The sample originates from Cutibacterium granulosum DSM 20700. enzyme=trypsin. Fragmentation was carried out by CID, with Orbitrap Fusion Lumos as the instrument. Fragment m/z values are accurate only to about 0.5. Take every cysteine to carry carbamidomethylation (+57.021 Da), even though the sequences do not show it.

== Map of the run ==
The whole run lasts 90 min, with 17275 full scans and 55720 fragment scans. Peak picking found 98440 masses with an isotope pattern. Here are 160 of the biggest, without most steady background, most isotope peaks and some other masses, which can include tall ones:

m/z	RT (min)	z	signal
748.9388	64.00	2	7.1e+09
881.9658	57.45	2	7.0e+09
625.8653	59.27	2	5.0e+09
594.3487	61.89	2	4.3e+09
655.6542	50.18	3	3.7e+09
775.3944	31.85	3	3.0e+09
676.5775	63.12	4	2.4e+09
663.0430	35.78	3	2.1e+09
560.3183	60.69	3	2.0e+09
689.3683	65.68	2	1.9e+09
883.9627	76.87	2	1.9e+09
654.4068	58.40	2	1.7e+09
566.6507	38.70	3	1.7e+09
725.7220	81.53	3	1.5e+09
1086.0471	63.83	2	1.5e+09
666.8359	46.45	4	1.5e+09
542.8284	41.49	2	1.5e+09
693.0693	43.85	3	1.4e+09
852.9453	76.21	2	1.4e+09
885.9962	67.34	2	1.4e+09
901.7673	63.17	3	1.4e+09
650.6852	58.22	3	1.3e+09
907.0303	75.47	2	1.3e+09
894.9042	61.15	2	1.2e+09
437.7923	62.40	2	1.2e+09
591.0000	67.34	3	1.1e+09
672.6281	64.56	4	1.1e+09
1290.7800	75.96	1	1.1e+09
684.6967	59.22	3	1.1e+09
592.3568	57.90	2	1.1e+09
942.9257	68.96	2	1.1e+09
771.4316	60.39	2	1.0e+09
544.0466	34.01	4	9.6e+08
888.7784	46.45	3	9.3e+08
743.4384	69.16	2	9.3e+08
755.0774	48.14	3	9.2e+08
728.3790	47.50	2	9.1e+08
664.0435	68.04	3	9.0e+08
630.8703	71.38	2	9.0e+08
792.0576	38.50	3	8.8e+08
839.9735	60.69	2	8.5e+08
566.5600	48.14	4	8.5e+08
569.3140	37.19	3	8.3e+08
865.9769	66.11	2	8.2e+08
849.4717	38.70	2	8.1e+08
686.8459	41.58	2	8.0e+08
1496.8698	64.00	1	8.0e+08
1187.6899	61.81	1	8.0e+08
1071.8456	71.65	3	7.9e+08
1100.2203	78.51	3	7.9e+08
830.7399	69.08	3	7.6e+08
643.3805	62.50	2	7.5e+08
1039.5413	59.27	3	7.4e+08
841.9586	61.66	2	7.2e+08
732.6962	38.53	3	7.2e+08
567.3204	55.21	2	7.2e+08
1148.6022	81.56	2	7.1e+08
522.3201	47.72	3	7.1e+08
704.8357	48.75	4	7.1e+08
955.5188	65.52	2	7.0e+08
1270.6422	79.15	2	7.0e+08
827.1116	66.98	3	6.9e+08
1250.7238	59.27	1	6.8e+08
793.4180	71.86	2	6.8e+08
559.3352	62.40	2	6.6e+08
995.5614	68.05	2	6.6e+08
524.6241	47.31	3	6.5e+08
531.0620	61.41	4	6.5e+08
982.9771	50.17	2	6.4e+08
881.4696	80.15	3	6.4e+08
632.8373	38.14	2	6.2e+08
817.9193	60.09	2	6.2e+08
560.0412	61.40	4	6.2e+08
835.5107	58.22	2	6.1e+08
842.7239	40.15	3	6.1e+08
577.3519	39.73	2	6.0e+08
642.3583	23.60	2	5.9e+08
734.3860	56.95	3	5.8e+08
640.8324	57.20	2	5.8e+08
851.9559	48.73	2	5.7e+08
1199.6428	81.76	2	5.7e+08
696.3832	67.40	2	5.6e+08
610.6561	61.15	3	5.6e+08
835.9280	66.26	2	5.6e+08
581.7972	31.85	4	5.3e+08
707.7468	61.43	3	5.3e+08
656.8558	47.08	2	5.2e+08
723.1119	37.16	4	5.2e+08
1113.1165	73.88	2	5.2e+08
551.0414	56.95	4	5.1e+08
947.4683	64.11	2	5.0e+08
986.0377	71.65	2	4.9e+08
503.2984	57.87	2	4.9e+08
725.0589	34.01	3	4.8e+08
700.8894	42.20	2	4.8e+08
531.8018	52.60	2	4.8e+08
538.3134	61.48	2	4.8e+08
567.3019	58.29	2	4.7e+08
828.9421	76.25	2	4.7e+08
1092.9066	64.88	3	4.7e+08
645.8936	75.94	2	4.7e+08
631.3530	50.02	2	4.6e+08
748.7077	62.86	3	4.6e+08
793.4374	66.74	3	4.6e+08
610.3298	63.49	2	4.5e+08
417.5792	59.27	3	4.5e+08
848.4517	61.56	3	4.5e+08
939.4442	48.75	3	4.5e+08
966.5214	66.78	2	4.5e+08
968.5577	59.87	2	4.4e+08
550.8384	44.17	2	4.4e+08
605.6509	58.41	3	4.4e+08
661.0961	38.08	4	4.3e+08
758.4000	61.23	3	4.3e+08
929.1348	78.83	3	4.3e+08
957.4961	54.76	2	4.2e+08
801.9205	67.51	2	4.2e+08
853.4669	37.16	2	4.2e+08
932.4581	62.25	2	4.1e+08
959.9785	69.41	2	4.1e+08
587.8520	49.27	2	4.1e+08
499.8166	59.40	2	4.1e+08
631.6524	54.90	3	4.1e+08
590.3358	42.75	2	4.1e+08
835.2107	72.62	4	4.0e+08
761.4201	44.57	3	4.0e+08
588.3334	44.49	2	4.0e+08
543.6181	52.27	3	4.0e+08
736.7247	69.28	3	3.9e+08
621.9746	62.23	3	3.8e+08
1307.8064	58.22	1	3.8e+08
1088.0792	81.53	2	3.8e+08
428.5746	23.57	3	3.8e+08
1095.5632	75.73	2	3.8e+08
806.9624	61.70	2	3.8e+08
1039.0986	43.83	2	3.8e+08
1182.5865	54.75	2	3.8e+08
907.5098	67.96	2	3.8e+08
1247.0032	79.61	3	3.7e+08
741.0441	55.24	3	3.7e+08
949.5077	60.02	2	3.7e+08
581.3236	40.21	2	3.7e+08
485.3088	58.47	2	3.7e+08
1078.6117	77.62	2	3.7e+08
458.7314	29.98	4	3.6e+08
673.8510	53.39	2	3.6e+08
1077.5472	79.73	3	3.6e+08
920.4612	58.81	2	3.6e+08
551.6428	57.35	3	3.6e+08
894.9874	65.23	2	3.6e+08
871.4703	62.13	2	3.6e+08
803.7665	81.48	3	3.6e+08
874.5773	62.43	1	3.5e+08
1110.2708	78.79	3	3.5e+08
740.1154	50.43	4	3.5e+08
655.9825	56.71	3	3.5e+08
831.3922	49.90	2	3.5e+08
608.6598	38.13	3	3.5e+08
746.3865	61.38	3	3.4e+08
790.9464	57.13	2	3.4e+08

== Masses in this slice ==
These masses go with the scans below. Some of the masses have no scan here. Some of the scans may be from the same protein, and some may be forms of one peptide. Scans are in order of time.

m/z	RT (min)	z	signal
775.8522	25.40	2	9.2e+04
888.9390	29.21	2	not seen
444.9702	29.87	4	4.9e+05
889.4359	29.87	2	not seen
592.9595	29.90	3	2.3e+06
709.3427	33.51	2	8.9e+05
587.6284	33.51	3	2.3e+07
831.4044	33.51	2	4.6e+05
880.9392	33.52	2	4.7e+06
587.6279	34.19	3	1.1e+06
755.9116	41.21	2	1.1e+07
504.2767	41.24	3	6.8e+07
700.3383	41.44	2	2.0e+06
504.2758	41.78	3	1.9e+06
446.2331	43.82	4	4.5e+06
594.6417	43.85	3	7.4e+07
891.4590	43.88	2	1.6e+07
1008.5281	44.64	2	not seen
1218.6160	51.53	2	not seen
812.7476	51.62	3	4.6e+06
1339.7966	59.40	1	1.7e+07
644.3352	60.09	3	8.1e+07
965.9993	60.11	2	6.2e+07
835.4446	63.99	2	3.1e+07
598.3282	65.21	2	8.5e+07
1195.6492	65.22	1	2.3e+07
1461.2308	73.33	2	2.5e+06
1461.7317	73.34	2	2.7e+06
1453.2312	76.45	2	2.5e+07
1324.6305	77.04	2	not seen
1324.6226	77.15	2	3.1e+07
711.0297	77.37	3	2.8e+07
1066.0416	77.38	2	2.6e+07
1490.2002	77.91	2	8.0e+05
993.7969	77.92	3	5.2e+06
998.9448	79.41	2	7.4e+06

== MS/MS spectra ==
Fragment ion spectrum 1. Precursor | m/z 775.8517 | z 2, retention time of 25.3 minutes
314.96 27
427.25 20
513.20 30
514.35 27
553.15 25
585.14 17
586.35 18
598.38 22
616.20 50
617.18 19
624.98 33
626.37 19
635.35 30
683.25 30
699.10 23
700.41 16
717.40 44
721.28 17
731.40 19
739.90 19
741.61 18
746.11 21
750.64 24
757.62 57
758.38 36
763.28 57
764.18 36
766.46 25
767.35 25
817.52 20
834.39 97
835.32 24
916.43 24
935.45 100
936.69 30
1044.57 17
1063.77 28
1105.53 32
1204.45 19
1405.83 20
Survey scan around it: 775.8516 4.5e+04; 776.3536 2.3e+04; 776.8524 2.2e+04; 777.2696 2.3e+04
Top candidate: ADQMGLTAQQCAEK [99%]
From: Methionine--tRNA ligase (metG, U1EWJ4)
Peaks accounted for: {"635.35": "y5", "763.28": "y6 +Q", "834.39": "y7 +A", "935.45": "y8 +T", "1105.53": "y10 +GL", "553.15": "y10++", "683.25": "y12++ +QM", "314.96": "b3 +ADQ", "616.20": "b6 +MGL", "717.40": "b7 +T", "916.43": "b9 +AQ", "1044.57": "b10 +Q", "1204.45": "b11 +C", "731.40": "y13-H2O++", "598.38": "b6-H2O", "700.41": "b7-NH3", "617.18": "b6 isotope", "764.18": "y6 isotope", "835.32": "y7 isotope"}

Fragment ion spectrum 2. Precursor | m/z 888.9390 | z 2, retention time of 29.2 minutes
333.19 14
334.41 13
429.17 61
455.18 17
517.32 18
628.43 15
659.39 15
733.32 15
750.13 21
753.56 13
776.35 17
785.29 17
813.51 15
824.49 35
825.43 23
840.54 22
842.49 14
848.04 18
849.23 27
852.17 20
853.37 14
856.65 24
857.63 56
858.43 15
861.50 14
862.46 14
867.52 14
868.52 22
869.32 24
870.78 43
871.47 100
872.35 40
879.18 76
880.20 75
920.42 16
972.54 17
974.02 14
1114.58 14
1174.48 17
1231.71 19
Top candidate: VLM(ox)VSGSDCHGTAISVK [90%]
From: Methionine--tRNA ligase (metG, U1EWJ4)
Peaks accounted for: {"333.19": "y3 +SVK", "517.32": "y5 +AI", "972.54": "y9", "1174.48": "y11 +SD", "1231.71": "y12 +G"}

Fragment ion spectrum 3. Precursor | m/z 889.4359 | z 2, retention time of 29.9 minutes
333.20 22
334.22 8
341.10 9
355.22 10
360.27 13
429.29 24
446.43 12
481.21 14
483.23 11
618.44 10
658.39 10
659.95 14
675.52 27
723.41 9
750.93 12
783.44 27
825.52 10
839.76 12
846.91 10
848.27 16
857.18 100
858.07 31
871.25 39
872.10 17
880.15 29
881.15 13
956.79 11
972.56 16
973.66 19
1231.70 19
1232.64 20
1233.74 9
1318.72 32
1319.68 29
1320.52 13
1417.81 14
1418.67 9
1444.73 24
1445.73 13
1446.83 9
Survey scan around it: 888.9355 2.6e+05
Top candidate: VLM(ox)VSGSDCHGTAISVK picked at isotope +1 [99%]
From: Methionine--tRNA ligase (metG, U1EWJ4)
Peaks accounted for: {"333.20": "y3 +SVK", "446.43": "y4 +I", "618.44": "y6 +TA", "675.52": "y7 +G", "972.56": "y9 +CH", "1231.70": "y12 +GSD", "1318.72": "y13 +S", "659.95": "y13++", "1417.81": "y14 +V", "839.76": "y16++ +LM(ox)", "360.27": "b3 +VLM(ox)", "1444.73": "b14", "429.29": "y4-NH3", "658.39": "y7-NH3", "1232.64": "a12", "880.15": "precursor-H2O++", "1319.68": "y13 isotope", "1418.67": "y14 isotope", "1445.73": "b14 isotope"}

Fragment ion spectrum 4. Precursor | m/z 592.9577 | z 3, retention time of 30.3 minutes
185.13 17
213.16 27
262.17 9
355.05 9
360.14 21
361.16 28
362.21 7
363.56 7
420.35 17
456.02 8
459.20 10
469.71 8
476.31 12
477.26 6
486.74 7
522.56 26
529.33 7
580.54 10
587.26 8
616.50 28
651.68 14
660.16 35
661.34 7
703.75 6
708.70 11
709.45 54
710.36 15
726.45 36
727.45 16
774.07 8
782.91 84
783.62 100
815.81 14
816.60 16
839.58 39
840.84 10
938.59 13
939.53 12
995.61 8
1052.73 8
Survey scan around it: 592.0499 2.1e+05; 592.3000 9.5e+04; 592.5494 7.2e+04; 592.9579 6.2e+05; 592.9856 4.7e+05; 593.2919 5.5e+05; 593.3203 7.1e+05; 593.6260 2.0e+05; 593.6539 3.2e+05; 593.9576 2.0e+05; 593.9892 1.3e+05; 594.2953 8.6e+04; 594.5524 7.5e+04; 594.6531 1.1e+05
Top candidate: VLM(ox)VSGSDCHGTAISVK [99%]
From: Methionine--tRNA ligase (metG, U1EWJ4)
Peaks accounted for: {"486.74": "y9++", "616.50": "y12++ +GSD", "660.16": "y13++ +S", "709.45": "y14++ +V", "782.91": "y15++ +M(ox)", "522.56": "y15+++", "839.58": "y16++ +L", "213.16": "b2 +VL", "360.14": "b3 +M(ox)", "459.20": "b4 +V", "580.54": "b11++", "815.81": "b16++", "185.13": "a2", "587.26": "precursor-H2O+++"}

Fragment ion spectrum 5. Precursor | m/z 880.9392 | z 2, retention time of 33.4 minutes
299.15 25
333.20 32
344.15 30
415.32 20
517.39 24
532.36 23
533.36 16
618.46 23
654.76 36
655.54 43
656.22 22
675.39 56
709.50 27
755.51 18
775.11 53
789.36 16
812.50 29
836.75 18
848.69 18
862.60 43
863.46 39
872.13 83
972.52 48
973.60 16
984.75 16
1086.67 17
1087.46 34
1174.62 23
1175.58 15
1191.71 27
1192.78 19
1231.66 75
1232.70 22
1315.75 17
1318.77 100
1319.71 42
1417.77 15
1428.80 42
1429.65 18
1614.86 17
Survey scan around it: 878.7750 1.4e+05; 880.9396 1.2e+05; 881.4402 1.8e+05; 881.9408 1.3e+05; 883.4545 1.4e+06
Against scan 4, this peptide measures about 15.99 Da lighter. Recurring here: that scan's y14++. Shifted by that mass, divided by the ion's charge: that scan's b3 to 344.15, y15++ to 775.11.
Top candidate: VLMVSGSDCHGTAISVK [99%]
From: Methionine--tRNA ligase (metG, U1EWJ4)
Peaks accounted for: {"333.20": "y3 +SVK", "517.39": "y5 +AI", "618.46": "y6 +T", "675.39": "y7 +G", "812.50": "y8 +H", "972.52": "y9 +C", "1087.46": "y10 +D", "1174.62": "y11 +S", "1231.66": "y12 +G", "1318.77": "y13 +S", "1417.77": "y14 +V", "709.50": "y14++", "775.11": "y15++ +M", "344.15": "b3 +VLM", "789.36": "b8", "1086.67": "b10 +CH", "1315.75": "b13 +GTA", "1428.80": "b14 +I", "1614.86": "b16 +SV", "656.22": "b7-H2O", "415.32": "a4", "872.13": "precursor-H2O++", "973.60": "y9 isotope", "1175.58": "y11 isotope", "1232.70": "y12 isotope", "1319.71": "y13 isotope", "1429.65": "b14 isotope"}

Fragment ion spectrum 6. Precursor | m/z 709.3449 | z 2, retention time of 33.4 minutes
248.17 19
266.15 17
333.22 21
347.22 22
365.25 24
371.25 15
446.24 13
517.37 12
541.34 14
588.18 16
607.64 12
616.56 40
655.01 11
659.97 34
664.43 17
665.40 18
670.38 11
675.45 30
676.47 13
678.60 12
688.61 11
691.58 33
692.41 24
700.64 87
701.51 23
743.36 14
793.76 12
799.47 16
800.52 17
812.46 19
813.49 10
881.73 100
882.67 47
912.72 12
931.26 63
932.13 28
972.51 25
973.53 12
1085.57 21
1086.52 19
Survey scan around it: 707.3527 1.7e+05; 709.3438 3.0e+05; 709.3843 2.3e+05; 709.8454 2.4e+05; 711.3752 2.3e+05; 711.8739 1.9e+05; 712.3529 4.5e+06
Compared with scan 5, this peptide measures about 343.19 Da lighter. The two peak together, so the shorter may have broken off the longer in the ion source. Recurring here: that scan's y3, y5, y7, y8 and y9. Shifted by that mass: that scan's b8 to 446.24 (b5 here), b10 to 743.36 (b7 here), b14 to 1085.57 (b11 here).
Top candidate: VSGSDCHGTAISVK [99%]
From: Methionine--tRNA ligase (metG, U1EWJ4)
Peaks accounted for: {"333.22": "y3 +SVK", "517.37": "y5 +AI", "675.45": "y7 +GT", "812.46": "y8 +H", "972.51": "y9 +C", "616.56": "y12++ +GSD", "659.97": "y13++ +S", "446.24": "b5", "743.36": "b7 +CH", "1085.57": "b11", "588.18": "b6-H2O", "700.64": "precursor-H2O++", "676.47": "y7 isotope", "813.49": "y8 isotope", "973.53": "y9 isotope"}

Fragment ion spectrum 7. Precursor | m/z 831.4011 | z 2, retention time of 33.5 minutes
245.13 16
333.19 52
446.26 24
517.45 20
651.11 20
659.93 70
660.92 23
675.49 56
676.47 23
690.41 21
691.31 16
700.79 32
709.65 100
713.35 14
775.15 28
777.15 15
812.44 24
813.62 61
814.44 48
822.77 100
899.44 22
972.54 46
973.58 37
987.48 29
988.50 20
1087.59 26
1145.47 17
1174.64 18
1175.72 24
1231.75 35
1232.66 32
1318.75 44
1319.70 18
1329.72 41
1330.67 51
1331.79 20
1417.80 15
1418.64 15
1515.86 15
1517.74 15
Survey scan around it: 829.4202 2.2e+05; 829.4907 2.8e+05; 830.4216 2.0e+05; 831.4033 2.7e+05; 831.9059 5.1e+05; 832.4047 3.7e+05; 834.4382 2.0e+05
Relative to scan 5, this peptide measures about 99.08 Da lighter. The two peak together, so the shorter may have broken off the longer in the ion source. Recurring here: that scan's y9, y10, y11, y12, y13, y14, y14++ and y15++. Shifted by that mass: scan 5's b3 to 245.13 (b2 here), b8 to 690.41 (b7 here), b10 to 987.48 (b9 here), b14 to 1329.72 (b13 here), b16 to 1515.86 (b15 here).
Top candidate: LMVSGSDCHGTAISVK [99%]
From: Methionine--tRNA ligase (metG, U1EWJ4)
Peaks accounted for: {"333.19": "y3 +SVK", "446.26": "y4 +I", "517.45": "y5 +A", "675.49": "y7 +GT", "812.44": "y8 +H", "972.54": "y9 +C", "1087.59": "y10 +D", "1174.64": "y11 +S", "1231.75": "y12 +G", "1318.75": "y13 +S", "659.93": "y13++", "1417.80": "y14 +V", "709.65": "y14++", "775.15": "y15++ +M", "245.13": "b2 +LM", "690.41": "b7", "987.48": "b9 +CH", "1145.47": "b11 +GT", "1329.72": "b13 +AI", "1515.86": "b15 +SV", "651.11": "y13-H2O++", "822.77": "precursor-H2O++", "676.47": "y7 isotope", "988.50": "b9 isotope", "1232.66": "y12 isotope", "1319.70": "y13 isotope", "1418.64": "y14 isotope"}

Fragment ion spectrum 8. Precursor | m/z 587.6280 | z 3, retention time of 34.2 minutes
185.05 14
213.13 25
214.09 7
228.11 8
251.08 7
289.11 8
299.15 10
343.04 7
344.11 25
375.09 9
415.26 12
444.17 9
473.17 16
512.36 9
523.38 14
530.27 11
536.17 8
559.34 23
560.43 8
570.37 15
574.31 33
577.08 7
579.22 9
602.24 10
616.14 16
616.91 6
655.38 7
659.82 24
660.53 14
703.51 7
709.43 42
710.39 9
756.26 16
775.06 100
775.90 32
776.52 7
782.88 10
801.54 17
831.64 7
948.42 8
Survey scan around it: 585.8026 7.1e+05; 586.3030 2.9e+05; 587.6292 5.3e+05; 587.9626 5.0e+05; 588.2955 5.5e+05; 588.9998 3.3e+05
Same neutral mass as scan 5, in a different charge state. Shared peaks include scan 5's b3, y14++ and y15++.
Top candidate: VLMVSGSDCHGTAISVK [90%]
From: Methionine--tRNA ligase (metG, U1EWJ4)
Peaks accounted for: {"616.14": "y12++", "659.82": "y13++ +S", "709.43": "y14++ +V", "775.06": "y15++ +M", "831.64": "y16++ +L", "213.13": "b2 +VL", "344.11": "b3 +M", "530.27": "b5 +VS", "228.11": "y2-H2O", "512.36": "b5-H2O", "185.05": "a2", "415.26": "a4", "559.34": "a6"}

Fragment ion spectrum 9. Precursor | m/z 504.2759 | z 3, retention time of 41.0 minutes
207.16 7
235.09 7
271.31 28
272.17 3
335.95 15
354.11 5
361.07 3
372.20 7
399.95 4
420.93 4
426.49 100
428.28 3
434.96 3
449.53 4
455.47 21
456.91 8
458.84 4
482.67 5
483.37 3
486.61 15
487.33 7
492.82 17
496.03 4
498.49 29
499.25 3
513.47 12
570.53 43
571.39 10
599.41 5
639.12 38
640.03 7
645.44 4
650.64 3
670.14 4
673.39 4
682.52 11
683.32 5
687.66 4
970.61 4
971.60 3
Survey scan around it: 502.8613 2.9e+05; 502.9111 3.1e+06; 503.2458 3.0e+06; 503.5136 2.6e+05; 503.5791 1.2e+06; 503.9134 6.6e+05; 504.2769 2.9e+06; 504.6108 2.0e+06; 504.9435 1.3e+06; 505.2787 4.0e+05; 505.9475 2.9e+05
Top candidate: FSHNLLEELRPR [99%]
From: Methionine--tRNA ligase (metG, U1EWJ4)
Peaks accounted for: {"428.28": "y3 +RPR", "271.31": "y4++ +L", "335.95": "y5++ +E", "456.91": "y7++ +LE", "513.47": "y8++ +L", "570.53": "y9++ +N", "639.12": "y10++ +H", "426.49": "y10+++", "682.52": "y11++ +S", "455.47": "y11+++", "235.09": "b2 +FS", "372.20": "b3 +H", "599.41": "b5 +NL", "970.61": "b8 +LEE", "207.16": "a2", "498.49": "precursor-H2O+++", "971.60": "b8 isotope"}

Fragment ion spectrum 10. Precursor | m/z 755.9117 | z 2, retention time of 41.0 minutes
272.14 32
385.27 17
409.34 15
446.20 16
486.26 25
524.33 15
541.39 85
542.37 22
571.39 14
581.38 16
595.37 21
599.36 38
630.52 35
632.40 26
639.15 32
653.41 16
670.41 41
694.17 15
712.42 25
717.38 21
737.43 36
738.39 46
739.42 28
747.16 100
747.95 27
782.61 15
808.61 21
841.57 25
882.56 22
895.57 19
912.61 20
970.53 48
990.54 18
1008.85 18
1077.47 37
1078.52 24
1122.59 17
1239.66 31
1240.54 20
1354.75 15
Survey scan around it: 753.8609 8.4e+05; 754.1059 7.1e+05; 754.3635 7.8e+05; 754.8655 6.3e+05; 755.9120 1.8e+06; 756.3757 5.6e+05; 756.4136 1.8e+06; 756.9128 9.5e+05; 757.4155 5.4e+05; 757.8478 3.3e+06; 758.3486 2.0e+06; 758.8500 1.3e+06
The same neutral mass as scan 9, at another charge and at about the same time. The peaks in common include that scan's b5, b8 and y10++.
Top candidate: FSHNLLEELRPR [99%]
From: Methionine--tRNA ligase (metG, U1EWJ4)
Peaks accounted for: {"272.14": "y2 +PR", "541.39": "y4 +LR", "670.41": "y5 +E", "912.61": "y7 +LE", "639.15": "y10++ +HNL", "486.26": "b4", "599.36": "b5 +L", "712.42": "b6 +L", "841.57": "b7 +E", "970.53": "b8 +E", "1239.66": "b10 +LR", "524.33": "y4-NH3", "653.41": "y5-NH3", "895.57": "y7-NH3", "1122.59": "y9-NH3", "581.38": "b5-H2O", "571.39": "a5", "747.16": "precursor-H2O++", "542.37": "y4 isotope", "1240.54": "b10 isotope"}

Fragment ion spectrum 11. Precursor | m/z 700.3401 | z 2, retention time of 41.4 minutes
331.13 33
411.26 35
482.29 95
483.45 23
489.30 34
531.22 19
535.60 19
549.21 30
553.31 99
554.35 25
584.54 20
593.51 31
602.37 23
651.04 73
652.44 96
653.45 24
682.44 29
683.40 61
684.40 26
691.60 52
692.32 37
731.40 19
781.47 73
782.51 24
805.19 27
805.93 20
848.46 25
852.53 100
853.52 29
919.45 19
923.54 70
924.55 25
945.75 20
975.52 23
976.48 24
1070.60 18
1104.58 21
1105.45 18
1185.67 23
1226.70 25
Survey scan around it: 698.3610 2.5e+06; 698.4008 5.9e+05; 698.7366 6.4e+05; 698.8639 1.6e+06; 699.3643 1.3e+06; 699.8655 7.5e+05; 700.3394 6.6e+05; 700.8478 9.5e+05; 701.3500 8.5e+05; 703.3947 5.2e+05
Top candidate: VPVEGWQDNPMK [99%]
From: Methionine--tRNA ligase (metG, U1EWJ4)
Peaks accounted for: {"489.30": "y4", "975.52": "y8", "602.37": "y10++ +VE", "651.04": "y11++ +P", "482.29": "b5", "1104.58": "y9 or b10-H2O", "691.60": "precursor-H2O++", "692.32": "precursor-NH3++", "483.45": "b5 isotope"}

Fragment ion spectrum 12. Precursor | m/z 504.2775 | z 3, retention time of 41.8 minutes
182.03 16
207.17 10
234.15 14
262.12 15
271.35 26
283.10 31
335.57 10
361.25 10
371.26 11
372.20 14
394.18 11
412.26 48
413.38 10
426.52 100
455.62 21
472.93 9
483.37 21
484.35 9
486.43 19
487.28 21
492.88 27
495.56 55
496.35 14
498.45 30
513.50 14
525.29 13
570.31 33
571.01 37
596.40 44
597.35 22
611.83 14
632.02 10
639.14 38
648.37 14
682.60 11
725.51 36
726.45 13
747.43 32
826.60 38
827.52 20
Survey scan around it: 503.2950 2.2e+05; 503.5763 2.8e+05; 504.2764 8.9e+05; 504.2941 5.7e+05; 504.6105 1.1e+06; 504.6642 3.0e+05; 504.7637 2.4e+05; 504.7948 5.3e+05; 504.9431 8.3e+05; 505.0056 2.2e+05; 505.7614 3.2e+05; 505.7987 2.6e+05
Same precursor as scan 9. The peaks in common include that scan's b3, y4++, y8++, y9++, y10++, y10+++ and y11++.
Top candidate: FSHNLLEELRPR [99%]
From: Methionine--tRNA ligase (metG, U1EWJ4)
Peaks accounted for: {"271.35": "y4++", "513.50": "y8++", "570.31": "y9++ +N", "639.14": "y10++ +H", "426.52": "y10+++", "682.60": "y11++ +S", "372.20": "b3 +FSH", "412.26": "b7-H2O++", "207.17": "a2", "498.45": "precursor-H2O+++"}

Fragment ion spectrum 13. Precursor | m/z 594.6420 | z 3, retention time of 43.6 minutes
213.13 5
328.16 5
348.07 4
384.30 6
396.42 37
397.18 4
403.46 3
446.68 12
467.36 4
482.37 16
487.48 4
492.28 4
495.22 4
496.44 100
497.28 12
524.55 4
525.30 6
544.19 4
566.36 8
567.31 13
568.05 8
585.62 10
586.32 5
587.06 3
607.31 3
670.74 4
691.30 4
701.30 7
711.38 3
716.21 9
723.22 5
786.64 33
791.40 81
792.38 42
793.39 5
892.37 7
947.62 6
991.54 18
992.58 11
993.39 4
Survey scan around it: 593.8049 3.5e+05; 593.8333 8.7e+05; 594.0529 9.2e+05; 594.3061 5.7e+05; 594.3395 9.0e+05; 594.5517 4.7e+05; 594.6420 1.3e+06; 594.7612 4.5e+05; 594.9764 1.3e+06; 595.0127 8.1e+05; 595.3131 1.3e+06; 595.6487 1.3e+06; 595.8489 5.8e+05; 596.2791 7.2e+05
Top candidate: HIGHVSGFGVPSDVFAR [90%]
From: Methionine--tRNA ligase (metG, U1EWJ4)
Peaks accounted for: {"492.28": "y4", "607.31": "y5 +D", "791.40": "y7 +PS", "396.42": "y7++", "947.62": "y9 +GV", "544.19": "b5", "892.37": "b9", "446.68": "b9++", "991.54": "b10 +V", "496.44": "b10++", "567.31": "y11-H2O++", "792.38": "y7 isotope", "992.58": "b10 isotope"}

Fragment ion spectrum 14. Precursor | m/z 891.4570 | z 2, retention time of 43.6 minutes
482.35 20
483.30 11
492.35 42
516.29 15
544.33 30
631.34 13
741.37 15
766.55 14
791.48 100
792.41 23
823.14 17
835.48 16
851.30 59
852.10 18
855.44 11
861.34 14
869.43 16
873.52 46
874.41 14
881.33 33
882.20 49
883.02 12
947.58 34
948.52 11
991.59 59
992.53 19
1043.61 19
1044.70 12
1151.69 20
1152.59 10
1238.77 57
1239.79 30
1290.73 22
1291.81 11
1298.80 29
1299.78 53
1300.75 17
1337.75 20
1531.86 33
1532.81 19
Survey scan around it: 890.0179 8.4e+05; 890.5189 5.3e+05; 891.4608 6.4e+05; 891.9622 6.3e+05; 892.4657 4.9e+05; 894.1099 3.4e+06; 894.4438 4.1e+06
The same neutral mass as scan 13, in a different charge state and at about the same time. Shared peaks include scan 13's b5, b10, y4, y7 and y9.
Top candidate: HIGHVSGFGVPSDVFAR [99%]
From: Methionine--tRNA ligase (metG, U1EWJ4)
Peaks accounted for: {"492.35": "y4", "791.48": "y7 +PSD", "947.58": "y9 +GV", "1151.69": "y11 +GF", "1238.77": "y12 +S", "1337.75": "y13 +V", "1531.86": "y15 +GH", "766.55": "y15++", "823.14": "y16++ +I", "544.33": "b5", "631.34": "b6 +S", "835.48": "b8 +GF", "991.59": "b10 +GV", "1290.73": "b13 +PSD", "873.52": "y8-NH3", "516.29": "a5", "882.20": "precursor-H2O++", "792.41": "y7 isotope", "874.41": "y8-NH3 isotope", "948.52": "y9 isotope", "992.53": "b10 isotope", "1152.59": "y11 isotope", "1239.79": "y12 isotope", "1291.81": "b13 isotope", "1532.81": "y15 isotope"}

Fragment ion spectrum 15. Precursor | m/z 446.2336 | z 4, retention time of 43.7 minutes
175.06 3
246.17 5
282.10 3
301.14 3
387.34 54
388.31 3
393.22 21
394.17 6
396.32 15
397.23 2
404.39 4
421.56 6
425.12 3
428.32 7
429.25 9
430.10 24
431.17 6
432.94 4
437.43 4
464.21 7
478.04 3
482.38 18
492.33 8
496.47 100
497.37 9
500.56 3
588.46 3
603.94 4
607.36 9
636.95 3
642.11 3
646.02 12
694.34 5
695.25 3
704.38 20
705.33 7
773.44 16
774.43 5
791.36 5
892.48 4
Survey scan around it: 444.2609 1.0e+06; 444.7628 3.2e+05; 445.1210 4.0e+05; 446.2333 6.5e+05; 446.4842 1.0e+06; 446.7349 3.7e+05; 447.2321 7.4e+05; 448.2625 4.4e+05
The same neutral mass as scan 13, at another charge and at about the same time. The peaks in common include that scan's b9, b10++, y4, y5, y7 and y7++.
Top candidate: HIGHVSGFGVPSDVFAR [99%]
From: Methionine--tRNA ligase (metG, U1EWJ4)
Peaks accounted for: {"175.06": "y1 +R", "246.17": "y2 +A", "393.22": "y3 +F", "492.33": "y4 +V", "607.36": "y5 +D", "694.34": "y6 +S", "791.36": "y7 +P", "396.32": "y7++", "892.48": "b9", "496.47": "b10++ +V", "588.46": "b12++ +PS", "646.02": "b13++ +D", "773.44": "y7-H2O", "394.17": "y3 isotope", "695.25": "y6 isotope"}

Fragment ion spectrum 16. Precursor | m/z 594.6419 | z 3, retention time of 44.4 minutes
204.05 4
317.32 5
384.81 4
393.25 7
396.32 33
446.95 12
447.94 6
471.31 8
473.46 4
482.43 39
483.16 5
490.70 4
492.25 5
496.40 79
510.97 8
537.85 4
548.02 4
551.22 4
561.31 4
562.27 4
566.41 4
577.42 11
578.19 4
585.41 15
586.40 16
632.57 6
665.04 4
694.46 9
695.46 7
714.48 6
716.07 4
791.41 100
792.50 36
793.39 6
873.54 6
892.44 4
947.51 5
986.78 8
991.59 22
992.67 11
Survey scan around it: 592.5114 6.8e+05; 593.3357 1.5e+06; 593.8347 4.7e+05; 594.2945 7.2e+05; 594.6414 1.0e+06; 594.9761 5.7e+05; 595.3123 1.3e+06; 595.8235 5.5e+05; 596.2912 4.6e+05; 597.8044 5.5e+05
Same precursor as scan 13. The peaks in common include scan 13's b9, b9++, b10, b10++, y4, y7, y7++ and y9.
Top candidate: HIGHVSGFGVPSDVFAR [90%]
From: Methionine--tRNA ligase (metG, U1EWJ4)
Peaks accounted for: {"393.25": "y3 +FAR", "492.25": "y4 +V", "694.46": "y6 +SD", "791.41": "y7 +P", "396.32": "y7++", "947.51": "y9 +GV", "548.02": "y10++ +F", "892.44": "b9", "446.95": "b9++", "991.59": "b10 +V", "496.40": "b10++", "792.50": "y7 isotope", "992.67": "b10 isotope"}

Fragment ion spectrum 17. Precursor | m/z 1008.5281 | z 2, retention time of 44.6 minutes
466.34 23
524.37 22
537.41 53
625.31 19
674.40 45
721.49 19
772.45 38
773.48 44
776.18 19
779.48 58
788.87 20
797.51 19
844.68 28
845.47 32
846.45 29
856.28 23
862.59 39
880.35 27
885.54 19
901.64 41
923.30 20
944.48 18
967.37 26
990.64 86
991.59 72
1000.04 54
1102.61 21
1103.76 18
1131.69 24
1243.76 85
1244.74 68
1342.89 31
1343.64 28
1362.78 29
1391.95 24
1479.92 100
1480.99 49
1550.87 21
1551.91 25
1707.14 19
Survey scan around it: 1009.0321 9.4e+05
Top candidate: TLNHAHVTQEIFTTLYK [99%]
From: Methionine--tRNA ligase (metG, U1EWJ4)
Peaks accounted for: {"524.37": "y4", "625.31": "y5 +T", "772.45": "y6 +F", "885.54": "y7 +I", "1243.76": "y10 +TQE", "1342.89": "y11 +V", "1479.92": "y12 +H", "1550.87": "y13 +A", "776.18": "y13++", "844.68": "y14++ +H", "901.64": "y15++ +N", "466.34": "b4", "537.41": "b5 +A", "674.40": "b6 +H", "773.48": "b7 +V", "1131.69": "b10 +TQE", "1391.95": "b12 +IF", "797.51": "b14++ +TT", "1707.14": "b15 +L", "1480.99": "y12 isotope", "1551.91": "y13 isotope"}

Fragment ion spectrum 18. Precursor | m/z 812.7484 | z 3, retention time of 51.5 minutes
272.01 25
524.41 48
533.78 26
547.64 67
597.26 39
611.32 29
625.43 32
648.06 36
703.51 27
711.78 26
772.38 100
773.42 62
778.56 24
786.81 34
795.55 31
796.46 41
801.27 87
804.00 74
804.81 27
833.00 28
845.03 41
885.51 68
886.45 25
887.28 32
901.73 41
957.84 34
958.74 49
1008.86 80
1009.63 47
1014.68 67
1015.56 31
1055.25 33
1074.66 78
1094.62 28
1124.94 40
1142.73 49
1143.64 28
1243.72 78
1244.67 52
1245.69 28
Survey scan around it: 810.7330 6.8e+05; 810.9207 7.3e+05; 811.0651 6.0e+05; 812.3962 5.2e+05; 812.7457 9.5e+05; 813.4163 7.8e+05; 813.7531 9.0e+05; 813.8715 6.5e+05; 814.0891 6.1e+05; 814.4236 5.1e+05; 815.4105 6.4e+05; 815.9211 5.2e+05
Compared with scan 17, this peptide measures about 420.18 Da heavier. The peaks in common include that scan's y4, y5, y6, y7, y10 and y15++. Moved by the same mass: scan 17's b6 to 1094.62 (b10 here).
Top candidate: TSTMTLNHAHVTQEIFTTLYK [99%]
From: Methionine--tRNA ligase (metG, U1EWJ4)
Peaks accounted for: {"524.41": "y4", "625.43": "y5 +T", "772.38": "y6 +F", "885.51": "y7 +I", "1014.68": "y8 +E", "1142.73": "y9 +Q", "1243.72": "y10 +T", "901.73": "y15++", "1008.86": "y17++ +TL", "1124.94": "y19++ +TM", "1094.62": "b10", "597.26": "b11++ +V", "648.06": "b12++ +T", "711.78": "b13++ +Q", "833.00": "b15++ +EI", "1055.25": "b19-H2O++", "773.42": "y6 isotope", "1015.56": "y8 isotope", "1143.64": "y9 isotope", "1244.67": "y10 isotope"}

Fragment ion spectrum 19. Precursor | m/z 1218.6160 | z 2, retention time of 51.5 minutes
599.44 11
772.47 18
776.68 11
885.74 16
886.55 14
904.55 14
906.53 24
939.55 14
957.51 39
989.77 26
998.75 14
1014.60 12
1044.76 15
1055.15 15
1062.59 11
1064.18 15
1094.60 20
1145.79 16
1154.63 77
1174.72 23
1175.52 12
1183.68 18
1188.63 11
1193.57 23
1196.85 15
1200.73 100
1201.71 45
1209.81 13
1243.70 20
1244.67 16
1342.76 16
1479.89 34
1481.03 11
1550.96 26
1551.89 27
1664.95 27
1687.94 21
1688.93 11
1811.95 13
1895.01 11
The same neutral mass as scan 18, at another charge and at about the same time. Shared peaks include that scan's b10, y6, y7, y8 and y10.
Top candidate: TSTMTLNHAHVTQEIFTTLYK [99%]
From: Methionine--tRNA ligase (metG, U1EWJ4)
Peaks accounted for: {"772.47": "y6", "885.74": "y7 +I", "1014.60": "y8 +E", "1243.70": "y10 +TQ", "1342.76": "y11 +V", "1479.89": "y12 +H", "1550.96": "y13 +A", "1687.94": "y14 +H", "957.51": "b9", "1094.60": "b10 +H", "1193.57": "b11 +V", "1664.95": "b15", "1811.95": "b16 +F", "906.53": "b16++", "1064.18": "b19++ +TTL", "1145.79": "b20++ +Y", "939.55": "b9-H2O", "1895.01": "b17-H2O", "1209.81": "precursor-H2O++", "1244.67": "y10 isotope", "1481.03": "y12 isotope", "1551.89": "y13 isotope", "1688.93": "y14 isotope"}

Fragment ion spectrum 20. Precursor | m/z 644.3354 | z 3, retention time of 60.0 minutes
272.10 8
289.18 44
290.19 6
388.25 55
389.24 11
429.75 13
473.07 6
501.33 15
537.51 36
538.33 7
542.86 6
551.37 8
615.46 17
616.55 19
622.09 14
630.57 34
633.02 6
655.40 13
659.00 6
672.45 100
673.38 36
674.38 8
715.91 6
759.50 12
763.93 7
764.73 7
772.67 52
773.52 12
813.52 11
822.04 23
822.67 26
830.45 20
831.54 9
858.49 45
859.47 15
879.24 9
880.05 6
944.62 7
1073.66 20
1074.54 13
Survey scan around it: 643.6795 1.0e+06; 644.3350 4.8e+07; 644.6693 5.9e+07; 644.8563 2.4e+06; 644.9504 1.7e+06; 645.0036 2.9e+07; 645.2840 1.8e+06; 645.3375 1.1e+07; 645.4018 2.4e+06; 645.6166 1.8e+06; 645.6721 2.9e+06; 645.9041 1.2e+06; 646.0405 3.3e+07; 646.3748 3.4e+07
Top candidate: RVNFELANEWGNLVNR [99%]
From: Methionine--tRNA ligase (metG, U1EWJ4)
Peaks accounted for: {"289.18": "y2 +NR", "388.25": "y3 +V", "501.33": "y4 +L", "615.46": "y5 +N", "672.45": "y6 +G", "858.49": "y7 +W", "429.75": "y7++", "551.37": "y9++ +NE", "759.50": "b6", "830.45": "b7 +A", "944.62": "b8 +N", "473.07": "b8++", "1073.66": "b9 +E", "537.51": "b9++", "630.57": "b10++ +W", "659.00": "b11++ +G", "715.91": "b12++ +N", "772.67": "b13++ +L", "822.04": "b14++ +V", "272.10": "y2-NH3", "655.40": "y6-NH3", "879.24": "b15++ or y15-H2O++", "389.24": "y3 isotope", "673.38": "y6 isotope", "831.54": "b7 isotope", "859.47": "y7 isotope", "1074.54": "b9 isotope"}

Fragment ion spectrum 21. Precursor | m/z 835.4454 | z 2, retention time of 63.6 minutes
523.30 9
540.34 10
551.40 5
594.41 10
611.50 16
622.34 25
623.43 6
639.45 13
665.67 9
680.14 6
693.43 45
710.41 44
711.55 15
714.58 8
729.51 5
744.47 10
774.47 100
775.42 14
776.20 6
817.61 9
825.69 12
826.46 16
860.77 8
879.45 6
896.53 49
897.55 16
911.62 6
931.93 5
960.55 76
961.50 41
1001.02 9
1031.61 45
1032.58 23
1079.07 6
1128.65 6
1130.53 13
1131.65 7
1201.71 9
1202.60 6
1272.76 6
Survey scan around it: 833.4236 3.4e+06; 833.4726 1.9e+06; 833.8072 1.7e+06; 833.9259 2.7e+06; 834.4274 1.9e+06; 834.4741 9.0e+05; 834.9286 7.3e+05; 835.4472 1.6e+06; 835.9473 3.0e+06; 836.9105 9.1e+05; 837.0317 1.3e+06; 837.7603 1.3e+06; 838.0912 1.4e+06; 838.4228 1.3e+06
Top candidate: ANVLAAVAWPYANGPR [90%]
From: Methionine--tRNA ligase (metG, U1EWJ4)
Peaks accounted for: {"774.47": "y7", "960.55": "y8 +W", "1031.61": "y9 +A", "1130.53": "y10 +V", "1201.71": "y11 +A", "1272.76": "y12 +A", "540.34": "b6", "639.45": "b7 +V", "710.41": "b8 +A", "896.53": "b9 +W", "523.30": "b6-NH3", "622.34": "b7-NH3", "879.45": "b9-NH3", "611.50": "a7", "1128.65": "a11", "693.43": "y13++ or b8-NH3", "826.46": "precursor-H2O++", "623.43": "b7-NH3 isotope", "711.55": "b8 isotope", "775.42": "y7 isotope", "897.55": "b9 isotope", "961.50": "y8 isotope", "1032.58": "y9 isotope", "1131.65": "y10 isotope", "1202.60": "y11 isotope"}

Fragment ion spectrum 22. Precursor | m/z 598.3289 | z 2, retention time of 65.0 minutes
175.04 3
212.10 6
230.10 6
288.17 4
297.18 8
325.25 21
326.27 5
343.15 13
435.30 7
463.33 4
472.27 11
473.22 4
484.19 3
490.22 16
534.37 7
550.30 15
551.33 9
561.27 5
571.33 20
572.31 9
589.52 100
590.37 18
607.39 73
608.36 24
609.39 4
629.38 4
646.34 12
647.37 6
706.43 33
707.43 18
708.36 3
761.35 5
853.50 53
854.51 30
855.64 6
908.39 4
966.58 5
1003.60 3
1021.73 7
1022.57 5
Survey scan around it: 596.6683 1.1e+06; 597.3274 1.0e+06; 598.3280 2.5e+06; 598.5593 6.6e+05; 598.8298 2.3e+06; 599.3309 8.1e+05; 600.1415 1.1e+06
Top candidate: GATIFVGDFLR [99%]
From: Methionine--tRNA ligase (metG, U1EWJ4)
Peaks accounted for: {"175.04": "y1 +R", "288.17": "y2 +L", "435.30": "y3 +F", "550.30": "y4 +D", "607.39": "y5 +G", "706.43": "y6 +V", "853.50": "y7 +F", "966.58": "y8 +I", "534.37": "y9++ +T", "230.10": "b3 +GAT", "343.15": "b4 +I", "490.22": "b5 +F", "646.34": "b7 +VG", "761.35": "b8 +D", "908.39": "b9 +F", "1021.73": "b10 +L", "212.10": "b3-H2O", "325.25": "b4-H2O", "472.27": "b5-H2O", "571.33": "b6-H2O", "629.38": "b7-NH3", "1003.60": "b10-H2O", "589.52": "precursor-H2O++", "473.22": "b5-H2O isotope", "572.31": "b6-H2O isotope", "608.36": "y5 isotope", "647.37": "b7 isotope", "707.43": "y6 isotope", "854.51": "y7 isotope", "1022.57": "b10 isotope"}

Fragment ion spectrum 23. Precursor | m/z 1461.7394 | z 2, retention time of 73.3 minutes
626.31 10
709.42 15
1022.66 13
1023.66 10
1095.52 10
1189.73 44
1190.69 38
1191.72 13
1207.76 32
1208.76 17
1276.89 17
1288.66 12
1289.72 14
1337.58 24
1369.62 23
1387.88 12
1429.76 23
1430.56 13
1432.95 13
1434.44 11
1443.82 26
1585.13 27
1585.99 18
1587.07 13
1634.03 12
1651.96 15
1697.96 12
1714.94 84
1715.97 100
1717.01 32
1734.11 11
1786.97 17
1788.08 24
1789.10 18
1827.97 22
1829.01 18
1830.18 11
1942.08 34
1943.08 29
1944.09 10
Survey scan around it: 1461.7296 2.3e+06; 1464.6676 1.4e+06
Top candidate: GGAPSPEIGTLN(deam)LPTEVVSSEFLTM(ox)SGSK [85%]
From: Methionine--tRNA ligase (metG, U1EWJ4)
Peaks accounted for: {"626.31": "y6", "1189.73": "y11", "1288.66": "y12 +V", "1387.88": "y13 +V", "1714.94": "y16 +PTE", "1827.97": "y17 +L", "1943.08": "y18 +N(deam)", "709.42": "b8", "1095.52": "b12", "1208.76": "b13 +L", "1734.11": "b18", "1697.96": "y16-NH3", "1715.97": "b18-H2O", "1190.69": "y11 isotope", "1717.01": "b18-H2O isotope", "1829.01": "y17 isotope", "1944.09": "y18 isotope"}

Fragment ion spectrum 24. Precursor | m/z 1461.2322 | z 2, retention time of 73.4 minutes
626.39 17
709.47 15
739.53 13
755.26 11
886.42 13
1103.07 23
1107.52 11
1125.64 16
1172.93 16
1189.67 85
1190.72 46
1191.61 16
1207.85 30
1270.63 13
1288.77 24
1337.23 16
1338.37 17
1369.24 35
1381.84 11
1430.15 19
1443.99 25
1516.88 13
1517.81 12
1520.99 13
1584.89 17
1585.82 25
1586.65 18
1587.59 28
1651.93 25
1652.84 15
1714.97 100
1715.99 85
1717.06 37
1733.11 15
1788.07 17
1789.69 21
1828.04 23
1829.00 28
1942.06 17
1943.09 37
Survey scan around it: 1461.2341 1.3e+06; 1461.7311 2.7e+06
Relative to scan 23, this peptide measures about 1.01 Da lighter. Recurring here: scan 23's b8, y6, y11, y12, y16 and y17.
Top candidate: GGAPSPEIGTLNLPTEVVSSEFLTM(ox)SGSK [90%]
From: Methionine--tRNA ligase (metG, U1EWJ4)
Peaks accounted for: {"626.39": "y6", "739.53": "y7 +L", "886.42": "y8 +F", "1189.67": "y11 +SSE", "1288.77": "y12 +V", "1516.88": "y14 +EV", "1714.97": "y16 +PT", "1828.04": "y17 +L", "1942.06": "y18 +N", "1107.52": "y21++ +GTL", "709.47": "b8", "1207.85": "b13", "1733.11": "b18", "1270.63": "y12-H2O", "1190.72": "y11 isotope", "1517.81": "y14 isotope", "1715.99": "y16 isotope", "1829.00": "y17 isotope"}

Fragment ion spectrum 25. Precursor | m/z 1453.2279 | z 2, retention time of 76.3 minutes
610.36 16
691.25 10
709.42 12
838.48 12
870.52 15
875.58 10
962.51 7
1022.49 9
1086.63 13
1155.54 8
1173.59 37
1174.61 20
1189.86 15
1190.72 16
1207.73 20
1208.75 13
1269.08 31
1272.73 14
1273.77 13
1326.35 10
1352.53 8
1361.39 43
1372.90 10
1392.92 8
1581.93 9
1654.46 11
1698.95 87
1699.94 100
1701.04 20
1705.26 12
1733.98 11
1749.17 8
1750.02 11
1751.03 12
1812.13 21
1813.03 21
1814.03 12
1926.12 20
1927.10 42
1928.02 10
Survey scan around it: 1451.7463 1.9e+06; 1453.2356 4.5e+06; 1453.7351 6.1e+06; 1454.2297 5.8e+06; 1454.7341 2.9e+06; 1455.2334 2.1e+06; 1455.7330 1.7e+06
Relative to scan 24, this peptide measures about 16.01 Da lighter. Recurring here: that scan's b8 and b13. Moved by the same mass: scan 24's y6 to 610.36, y8 to 870.52, y11 to 1173.59, y12 to 1272.73, y16 to 1698.95.
Top candidate: GGAPSPEIGTLNLPTEVVSSEFLTMSGSK [90%]
From: Methionine--tRNA ligase (metG, U1EWJ4)
Peaks accounted for: {"610.36": "y6", "870.52": "y8 +FL", "1086.63": "y10 +SE", "1173.59": "y11 +S", "1272.73": "y12 +V", "1698.95": "y16", "1812.13": "y17 +L", "1926.12": "y18 +N", "1269.08": "y24++", "709.42": "b8", "1207.73": "b13", "962.51": "b11-H2O", "1189.86": "b13-H2O", "1190.72": "b13-NH3", "1155.54": "y11-H2O or y22++", "1174.61": "y11 isotope", "1208.75": "b13 isotope", "1273.77": "y12 isotope", "1699.94": "y16 isotope", "1813.03": "y17 isotope"}

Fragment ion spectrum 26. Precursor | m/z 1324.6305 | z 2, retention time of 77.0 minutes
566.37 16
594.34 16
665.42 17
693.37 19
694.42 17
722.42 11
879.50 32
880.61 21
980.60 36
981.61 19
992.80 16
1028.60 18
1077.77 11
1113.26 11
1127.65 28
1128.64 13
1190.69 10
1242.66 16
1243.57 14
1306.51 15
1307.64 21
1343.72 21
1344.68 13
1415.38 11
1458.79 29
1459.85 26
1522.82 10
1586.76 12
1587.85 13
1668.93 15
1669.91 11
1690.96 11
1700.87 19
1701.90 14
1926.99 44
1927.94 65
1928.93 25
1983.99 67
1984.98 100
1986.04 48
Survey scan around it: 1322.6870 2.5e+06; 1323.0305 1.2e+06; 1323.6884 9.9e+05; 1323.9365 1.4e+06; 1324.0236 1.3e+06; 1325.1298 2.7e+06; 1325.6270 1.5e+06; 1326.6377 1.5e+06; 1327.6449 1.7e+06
Top candidate: YFIAVAGPENQDTDFTWEEFIR [90%]
From: Methionine--tRNA ligase (metG, U1EWJ4)
Peaks accounted for: {"693.37": "y5", "879.50": "y6 +W", "980.60": "y7 +T", "1127.65": "y8 +F", "1242.66": "y9 +D", "1343.72": "y10 +T", "1458.79": "y11 +D", "1586.76": "y12 +Q", "1700.87": "y13 +N", "1926.99": "y15 +PE", "1983.99": "y16 +G", "992.80": "y16++", "1077.77": "y18++ +VA", "1113.26": "y19++ +A", "594.34": "b5", "665.42": "b6 +A", "722.42": "b7 +G", "1190.69": "b11", "1668.93": "b15", "566.37": "a5", "1927.94": "a17", "880.61": "y6 isotope", "981.61": "y7 isotope", "1128.64": "y8 isotope", "1243.57": "y9 isotope", "1344.68": "y10 isotope", "1459.85": "y11 isotope", "1587.85": "y12 isotope", "1669.91": "b15 isotope", "1701.90": "y13 isotope", "1984.98": "y16 isotope"}

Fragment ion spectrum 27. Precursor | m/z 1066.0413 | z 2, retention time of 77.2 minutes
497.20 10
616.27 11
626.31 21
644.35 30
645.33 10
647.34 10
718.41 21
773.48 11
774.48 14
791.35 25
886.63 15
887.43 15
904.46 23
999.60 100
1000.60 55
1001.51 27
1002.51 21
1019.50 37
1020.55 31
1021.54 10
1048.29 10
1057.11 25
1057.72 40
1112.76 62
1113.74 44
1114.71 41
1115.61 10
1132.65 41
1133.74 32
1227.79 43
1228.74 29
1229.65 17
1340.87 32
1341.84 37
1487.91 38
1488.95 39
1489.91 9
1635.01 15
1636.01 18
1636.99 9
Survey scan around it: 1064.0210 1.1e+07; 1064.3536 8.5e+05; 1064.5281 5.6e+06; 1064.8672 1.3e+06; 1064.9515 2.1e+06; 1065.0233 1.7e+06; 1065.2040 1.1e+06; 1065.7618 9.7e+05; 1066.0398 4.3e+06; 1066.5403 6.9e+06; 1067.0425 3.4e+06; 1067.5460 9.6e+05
Top candidate: ETEHFFLDLPALAEELTR [99%]
From: Methionine--tRNA ligase (metG, U1EWJ4)
Peaks accounted for: {"647.34": "y5", "718.41": "y6 +A", "999.60": "y9 +PAL", "1112.76": "y10 +L", "1227.79": "y11 +D", "1340.87": "y12 +L", "1487.91": "y13 +F", "1635.01": "y14 +F", "497.20": "b4", "644.35": "b5 +F", "791.35": "b6 +F", "904.46": "b7 +L", "1019.50": "b8 +D", "1132.65": "b9 +L", "626.31": "b5-H2O", "773.48": "b6-H2O", "616.27": "a5", "886.63": "y15++ or b7-H2O", "1057.11": "precursor-H2O++", "645.33": "b5 isotope", "1000.60": "y9 isotope", "1113.74": "y10 isotope", "1133.74": "b9 isotope", "1228.74": "y11 isotope", "1488.95": "y13 isotope", "1636.01": "y14 isotope"}

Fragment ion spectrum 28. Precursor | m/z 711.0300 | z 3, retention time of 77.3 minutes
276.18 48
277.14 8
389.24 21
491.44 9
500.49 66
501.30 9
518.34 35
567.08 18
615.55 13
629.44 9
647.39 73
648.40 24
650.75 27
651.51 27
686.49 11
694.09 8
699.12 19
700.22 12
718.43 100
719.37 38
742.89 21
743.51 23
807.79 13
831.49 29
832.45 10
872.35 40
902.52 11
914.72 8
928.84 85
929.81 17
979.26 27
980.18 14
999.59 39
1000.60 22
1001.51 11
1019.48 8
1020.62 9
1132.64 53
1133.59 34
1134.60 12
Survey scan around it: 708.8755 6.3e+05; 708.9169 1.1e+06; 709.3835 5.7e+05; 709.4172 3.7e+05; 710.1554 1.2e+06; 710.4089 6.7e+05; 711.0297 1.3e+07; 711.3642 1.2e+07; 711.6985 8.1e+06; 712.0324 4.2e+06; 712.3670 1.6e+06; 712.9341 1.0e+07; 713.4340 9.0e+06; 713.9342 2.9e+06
The same neutral mass as scan 27, at another charge and at about the same time. The peaks in common include scan 27's b8, b9, y5, y6 and y9.
Top candidate: ETEHFFLDLPALAEELTR [99%]
From: Methionine--tRNA ligase (metG, U1EWJ4)
Peaks accounted for: {"276.18": "y2 +TR", "389.24": "y3 +L", "518.34": "y4 +E", "647.39": "y5 +E", "718.43": "y6 +A", "831.49": "y7 +L", "902.52": "y8 +A", "999.59": "y9 +P", "500.49": "y9++", "1019.48": "b8", "1132.64": "b9 +L", "567.08": "b9++", "615.55": "b10++ +P", "650.75": "b11++ +A", "742.89": "b13++ +LA", "807.79": "b14++ +E", "872.35": "b15++ +E", "928.84": "b16++ +L", "979.26": "b17++ +T", "629.44": "y5-H2O", "491.44": "y9-H2O++", "648.40": "y5 isotope", "719.37": "y6 isotope", "832.45": "y7 isotope", "1000.60": "y9 isotope", "1133.59": "b9 isotope"}

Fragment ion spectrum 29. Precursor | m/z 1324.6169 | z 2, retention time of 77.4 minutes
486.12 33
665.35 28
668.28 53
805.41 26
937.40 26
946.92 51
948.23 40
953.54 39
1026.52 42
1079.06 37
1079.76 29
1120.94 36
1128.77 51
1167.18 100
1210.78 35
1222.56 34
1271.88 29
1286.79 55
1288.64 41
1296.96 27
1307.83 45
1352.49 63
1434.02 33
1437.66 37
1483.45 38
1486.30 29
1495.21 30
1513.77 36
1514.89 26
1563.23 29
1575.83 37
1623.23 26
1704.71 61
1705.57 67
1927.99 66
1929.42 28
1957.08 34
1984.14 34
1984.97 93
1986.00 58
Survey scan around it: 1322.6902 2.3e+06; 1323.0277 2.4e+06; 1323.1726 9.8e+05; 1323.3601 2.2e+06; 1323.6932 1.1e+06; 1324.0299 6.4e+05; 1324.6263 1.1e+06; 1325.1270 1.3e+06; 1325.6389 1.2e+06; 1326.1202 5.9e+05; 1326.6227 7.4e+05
Top candidate: YFIAVAGPENQDTDFTWEEFIR [60%]
From: Methionine--tRNA ligase (metG, U1EWJ4), if the peptide is right
Peaks accounted for: {"1984.14": "y16", "665.35": "b6", "948.23": "b9 +GPE"}

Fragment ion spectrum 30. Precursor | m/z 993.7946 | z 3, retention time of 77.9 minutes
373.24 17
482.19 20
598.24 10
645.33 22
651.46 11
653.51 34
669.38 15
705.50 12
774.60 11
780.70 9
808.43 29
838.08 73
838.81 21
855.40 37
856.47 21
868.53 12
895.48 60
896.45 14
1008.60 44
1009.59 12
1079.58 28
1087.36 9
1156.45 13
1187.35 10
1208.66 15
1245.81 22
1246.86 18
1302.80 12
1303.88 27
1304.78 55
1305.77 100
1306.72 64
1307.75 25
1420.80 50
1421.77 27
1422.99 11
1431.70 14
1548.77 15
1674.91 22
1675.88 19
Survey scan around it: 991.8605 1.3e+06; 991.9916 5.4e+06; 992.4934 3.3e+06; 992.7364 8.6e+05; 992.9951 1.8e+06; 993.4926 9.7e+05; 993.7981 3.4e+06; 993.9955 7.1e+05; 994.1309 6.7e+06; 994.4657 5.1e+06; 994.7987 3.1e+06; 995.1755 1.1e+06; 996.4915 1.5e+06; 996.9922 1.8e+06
Top candidate: LSGDPQAWKDFWQDPEALSYYFMGK [99%]
From: Methionine--tRNA ligase (metG, U1EWJ4)
Peaks accounted for: {"482.19": "y4", "645.33": "y5 +Y", "808.43": "y6 +Y", "895.48": "y7 +S", "1008.60": "y8 +L", "1079.58": "y9 +A", "1208.66": "y10 +E", "1305.77": "y11 +P", "653.51": "y11++", "1420.80": "y12 +D", "1548.77": "y13 +Q", "1156.45": "y18++", "373.24": "b4", "598.24": "b6 +PQ", "669.38": "b7 +A", "855.40": "b8 +W", "1431.70": "b12", "780.70": "b13++ +Q", "1674.91": "b14 +D", "838.08": "b14++", "651.46": "b7-H2O", "856.47": "b8 isotope", "896.45": "y7 isotope", "1009.59": "y8 isotope", "1306.72": "y11 isotope", "1421.77": "y12 isotope", "1675.88": "b14 isotope"}

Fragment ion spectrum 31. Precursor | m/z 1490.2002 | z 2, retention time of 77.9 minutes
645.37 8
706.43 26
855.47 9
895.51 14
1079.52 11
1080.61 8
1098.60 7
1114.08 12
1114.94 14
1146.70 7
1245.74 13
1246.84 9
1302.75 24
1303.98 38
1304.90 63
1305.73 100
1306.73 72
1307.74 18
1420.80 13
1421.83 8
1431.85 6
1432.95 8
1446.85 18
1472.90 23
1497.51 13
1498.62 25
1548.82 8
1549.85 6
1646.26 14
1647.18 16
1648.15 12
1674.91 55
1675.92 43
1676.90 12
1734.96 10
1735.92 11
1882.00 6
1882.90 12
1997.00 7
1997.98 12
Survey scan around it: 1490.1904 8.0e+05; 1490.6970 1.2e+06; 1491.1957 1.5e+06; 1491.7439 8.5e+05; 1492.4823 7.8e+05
Same neutral mass as scan 30, in a different charge state and at about the same time. Recurring here: that scan's b12, b14, y5, y7, y9, y11, y12 and y13.
Top candidate: LSGDPQAWKDFWQDPEALSYYFMGK [90%]
From: Methionine--tRNA ligase (metG, U1EWJ4)
Peaks accounted for: {"645.37": "y5", "895.51": "y7 +SY", "1079.52": "y9 +AL", "1305.73": "y11 +PE", "1420.80": "y12 +D", "1548.82": "y13 +Q", "1734.96": "y14 +W", "1882.00": "y15 +F", "1997.00": "y16 +D", "1303.98": "y21++", "855.47": "b8", "1098.60": "b10 +KD", "1245.74": "b11 +F", "1431.85": "b12 +W", "1674.91": "b14 +QD", "1882.90": "b16-H2O", "1246.84": "b11 isotope", "1306.73": "y11 isotope", "1421.83": "y12 isotope", "1549.85": "y13 isotope", "1675.92": "b14 isotope", "1735.92": "y14 isotope"}

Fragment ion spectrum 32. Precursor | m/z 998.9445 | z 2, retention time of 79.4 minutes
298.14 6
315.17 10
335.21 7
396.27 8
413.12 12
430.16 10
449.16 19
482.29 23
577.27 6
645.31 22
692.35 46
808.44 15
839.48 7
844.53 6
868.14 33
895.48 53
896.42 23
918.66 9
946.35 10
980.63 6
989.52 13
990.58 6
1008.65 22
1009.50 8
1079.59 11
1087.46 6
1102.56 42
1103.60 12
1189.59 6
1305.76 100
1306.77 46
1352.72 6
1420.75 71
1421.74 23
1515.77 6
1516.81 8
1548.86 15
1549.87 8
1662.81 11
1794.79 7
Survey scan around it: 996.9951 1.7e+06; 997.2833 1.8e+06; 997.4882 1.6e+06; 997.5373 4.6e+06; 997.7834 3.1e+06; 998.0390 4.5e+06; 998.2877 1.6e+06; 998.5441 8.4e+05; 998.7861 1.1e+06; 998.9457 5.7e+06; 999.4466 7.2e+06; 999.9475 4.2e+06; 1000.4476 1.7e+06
Against scan 30, the neutral mass is about 982.49 Da lighter. The peaks in common include scan 30's y5, y6, y7, y8, y9, y11, y12 and y13. Moved by the same mass: that scan's b12 to 449.16 (b3 here), b14 to 692.35 (b5 here).
Top candidate: DFWQDPEALSYYFMGK [99%]
From: Methionine--tRNA ligase (metG, U1EWJ4)
Peaks accounted for: {"335.21": "y3 +MGK", "482.29": "y4 +F", "645.31": "y5 +Y", "808.44": "y6 +Y", "895.48": "y7 +S", "1008.65": "y8 +L", "1079.59": "y9 +A", "1305.76": "y11 +PE", "1420.75": "y12 +D", "1548.86": "y13 +Q", "868.14": "y14++ +W", "449.16": "b3 +DFW", "577.27": "b4 +Q", "692.35": "b5 +D", "989.52": "b8 +PEA", "1102.56": "b9 +L", "1189.59": "b10 +S", "1352.72": "b11 +Y", "1515.77": "b12 +Y", "1662.81": "b13 +F", "896.42": "y7 isotope", "1009.50": "y8 isotope", "1103.60": "b9 isotope", "1306.77": "y11 isotope", "1421.74": "y12 isotope", "1549.87": "y13 isotope"}

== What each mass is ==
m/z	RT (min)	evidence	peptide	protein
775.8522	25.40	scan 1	ADQMGLTAQQCAEK	metG
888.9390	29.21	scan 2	VLM(ox)VSGSDCHGTAISVK	metG
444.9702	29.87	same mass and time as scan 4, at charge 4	VLM(ox)VSGSDCHGTAISVK	metG
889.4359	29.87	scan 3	VLM(ox)VSGSDCHGTAISVK picked at isotope +1	metG
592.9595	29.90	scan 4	VLM(ox)VSGSDCHGTAISVK	metG
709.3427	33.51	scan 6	VSGSDCHGTAISVK	metG
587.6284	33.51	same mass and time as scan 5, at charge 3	VLMVSGSDCHGTAISVK	metG
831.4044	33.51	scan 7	LMVSGSDCHGTAISVK	metG
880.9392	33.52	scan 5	VLMVSGSDCHGTAISVK	metG
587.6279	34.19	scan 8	VLMVSGSDCHGTAISVK	metG
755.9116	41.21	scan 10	FSHNLLEELRPR	metG
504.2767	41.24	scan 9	FSHNLLEELRPR	metG
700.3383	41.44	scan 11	VPVEGWQDNPMK	metG
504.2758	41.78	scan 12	FSHNLLEELRPR	metG
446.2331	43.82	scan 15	HIGHVSGFGVPSDVFAR	metG
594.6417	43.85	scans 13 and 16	HIGHVSGFGVPSDVFAR	metG
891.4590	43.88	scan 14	HIGHVSGFGVPSDVFAR	metG
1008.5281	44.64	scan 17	TLNHAHVTQEIFTTLYK	metG
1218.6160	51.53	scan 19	TSTMTLNHAHVTQEIFTTLYK	metG
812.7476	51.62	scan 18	TSTMTLNHAHVTQEIFTTLYK	metG
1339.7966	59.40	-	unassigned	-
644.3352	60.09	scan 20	RVNFELANEWGNLVNR	metG
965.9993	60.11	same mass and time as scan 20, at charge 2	RVNFELANEWGNLVNR	metG
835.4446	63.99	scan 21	ANVLAAVAWPYANGPR	metG
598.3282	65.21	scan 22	GATIFVGDFLR	metG
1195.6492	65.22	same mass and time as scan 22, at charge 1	GATIFVGDFLR	metG
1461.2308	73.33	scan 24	GGAPSPEIGTLNLPTEVVSSEFLTM(ox)SGSK	metG
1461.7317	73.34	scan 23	GGAPSPEIGTLN(deam)LPTEVVSSEFLTM(ox)SGSK	metG
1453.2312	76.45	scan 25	GGAPSPEIGTLNLPTEVVSSEFLTMSGSK	metG
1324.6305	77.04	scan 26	YFIAVAGPENQDTDFTWEEFIR	metG
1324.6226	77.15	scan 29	YFIAVAGPENQDTDFTWEEFIR (uncertain)	metG, if the peptide is right
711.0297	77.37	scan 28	ETEHFFLDLPALAEELTR	metG
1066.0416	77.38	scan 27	ETEHFFLDLPALAEELTR	metG
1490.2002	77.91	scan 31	LSGDPQAWKDFWQDPEALSYYFMGK	metG
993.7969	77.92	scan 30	LSGDPQAWKDFWQDPEALSYYFMGK	metG
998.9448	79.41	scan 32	DFWQDPEALSYYFMGK	metG

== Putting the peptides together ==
- Scans 1, 2, 3, 4, 5, 6, 7, 8, 9, 10, 11, 12, 13, 14, 15, 16, 17, 18, 19, 20, 21, 22, 23, 24, 25, 26, 27, 28, 30, 31 and 32: 17 peptides of Methionine--tRNA ligase (metG, U1EWJ4). These scans cover residues 3-35, 44-74, 94-114, 185-202, 217-228, 240-251, 273-297, 321-349, 355-365 and 374-411 of its 596 residues. Scan 29 may belong here too.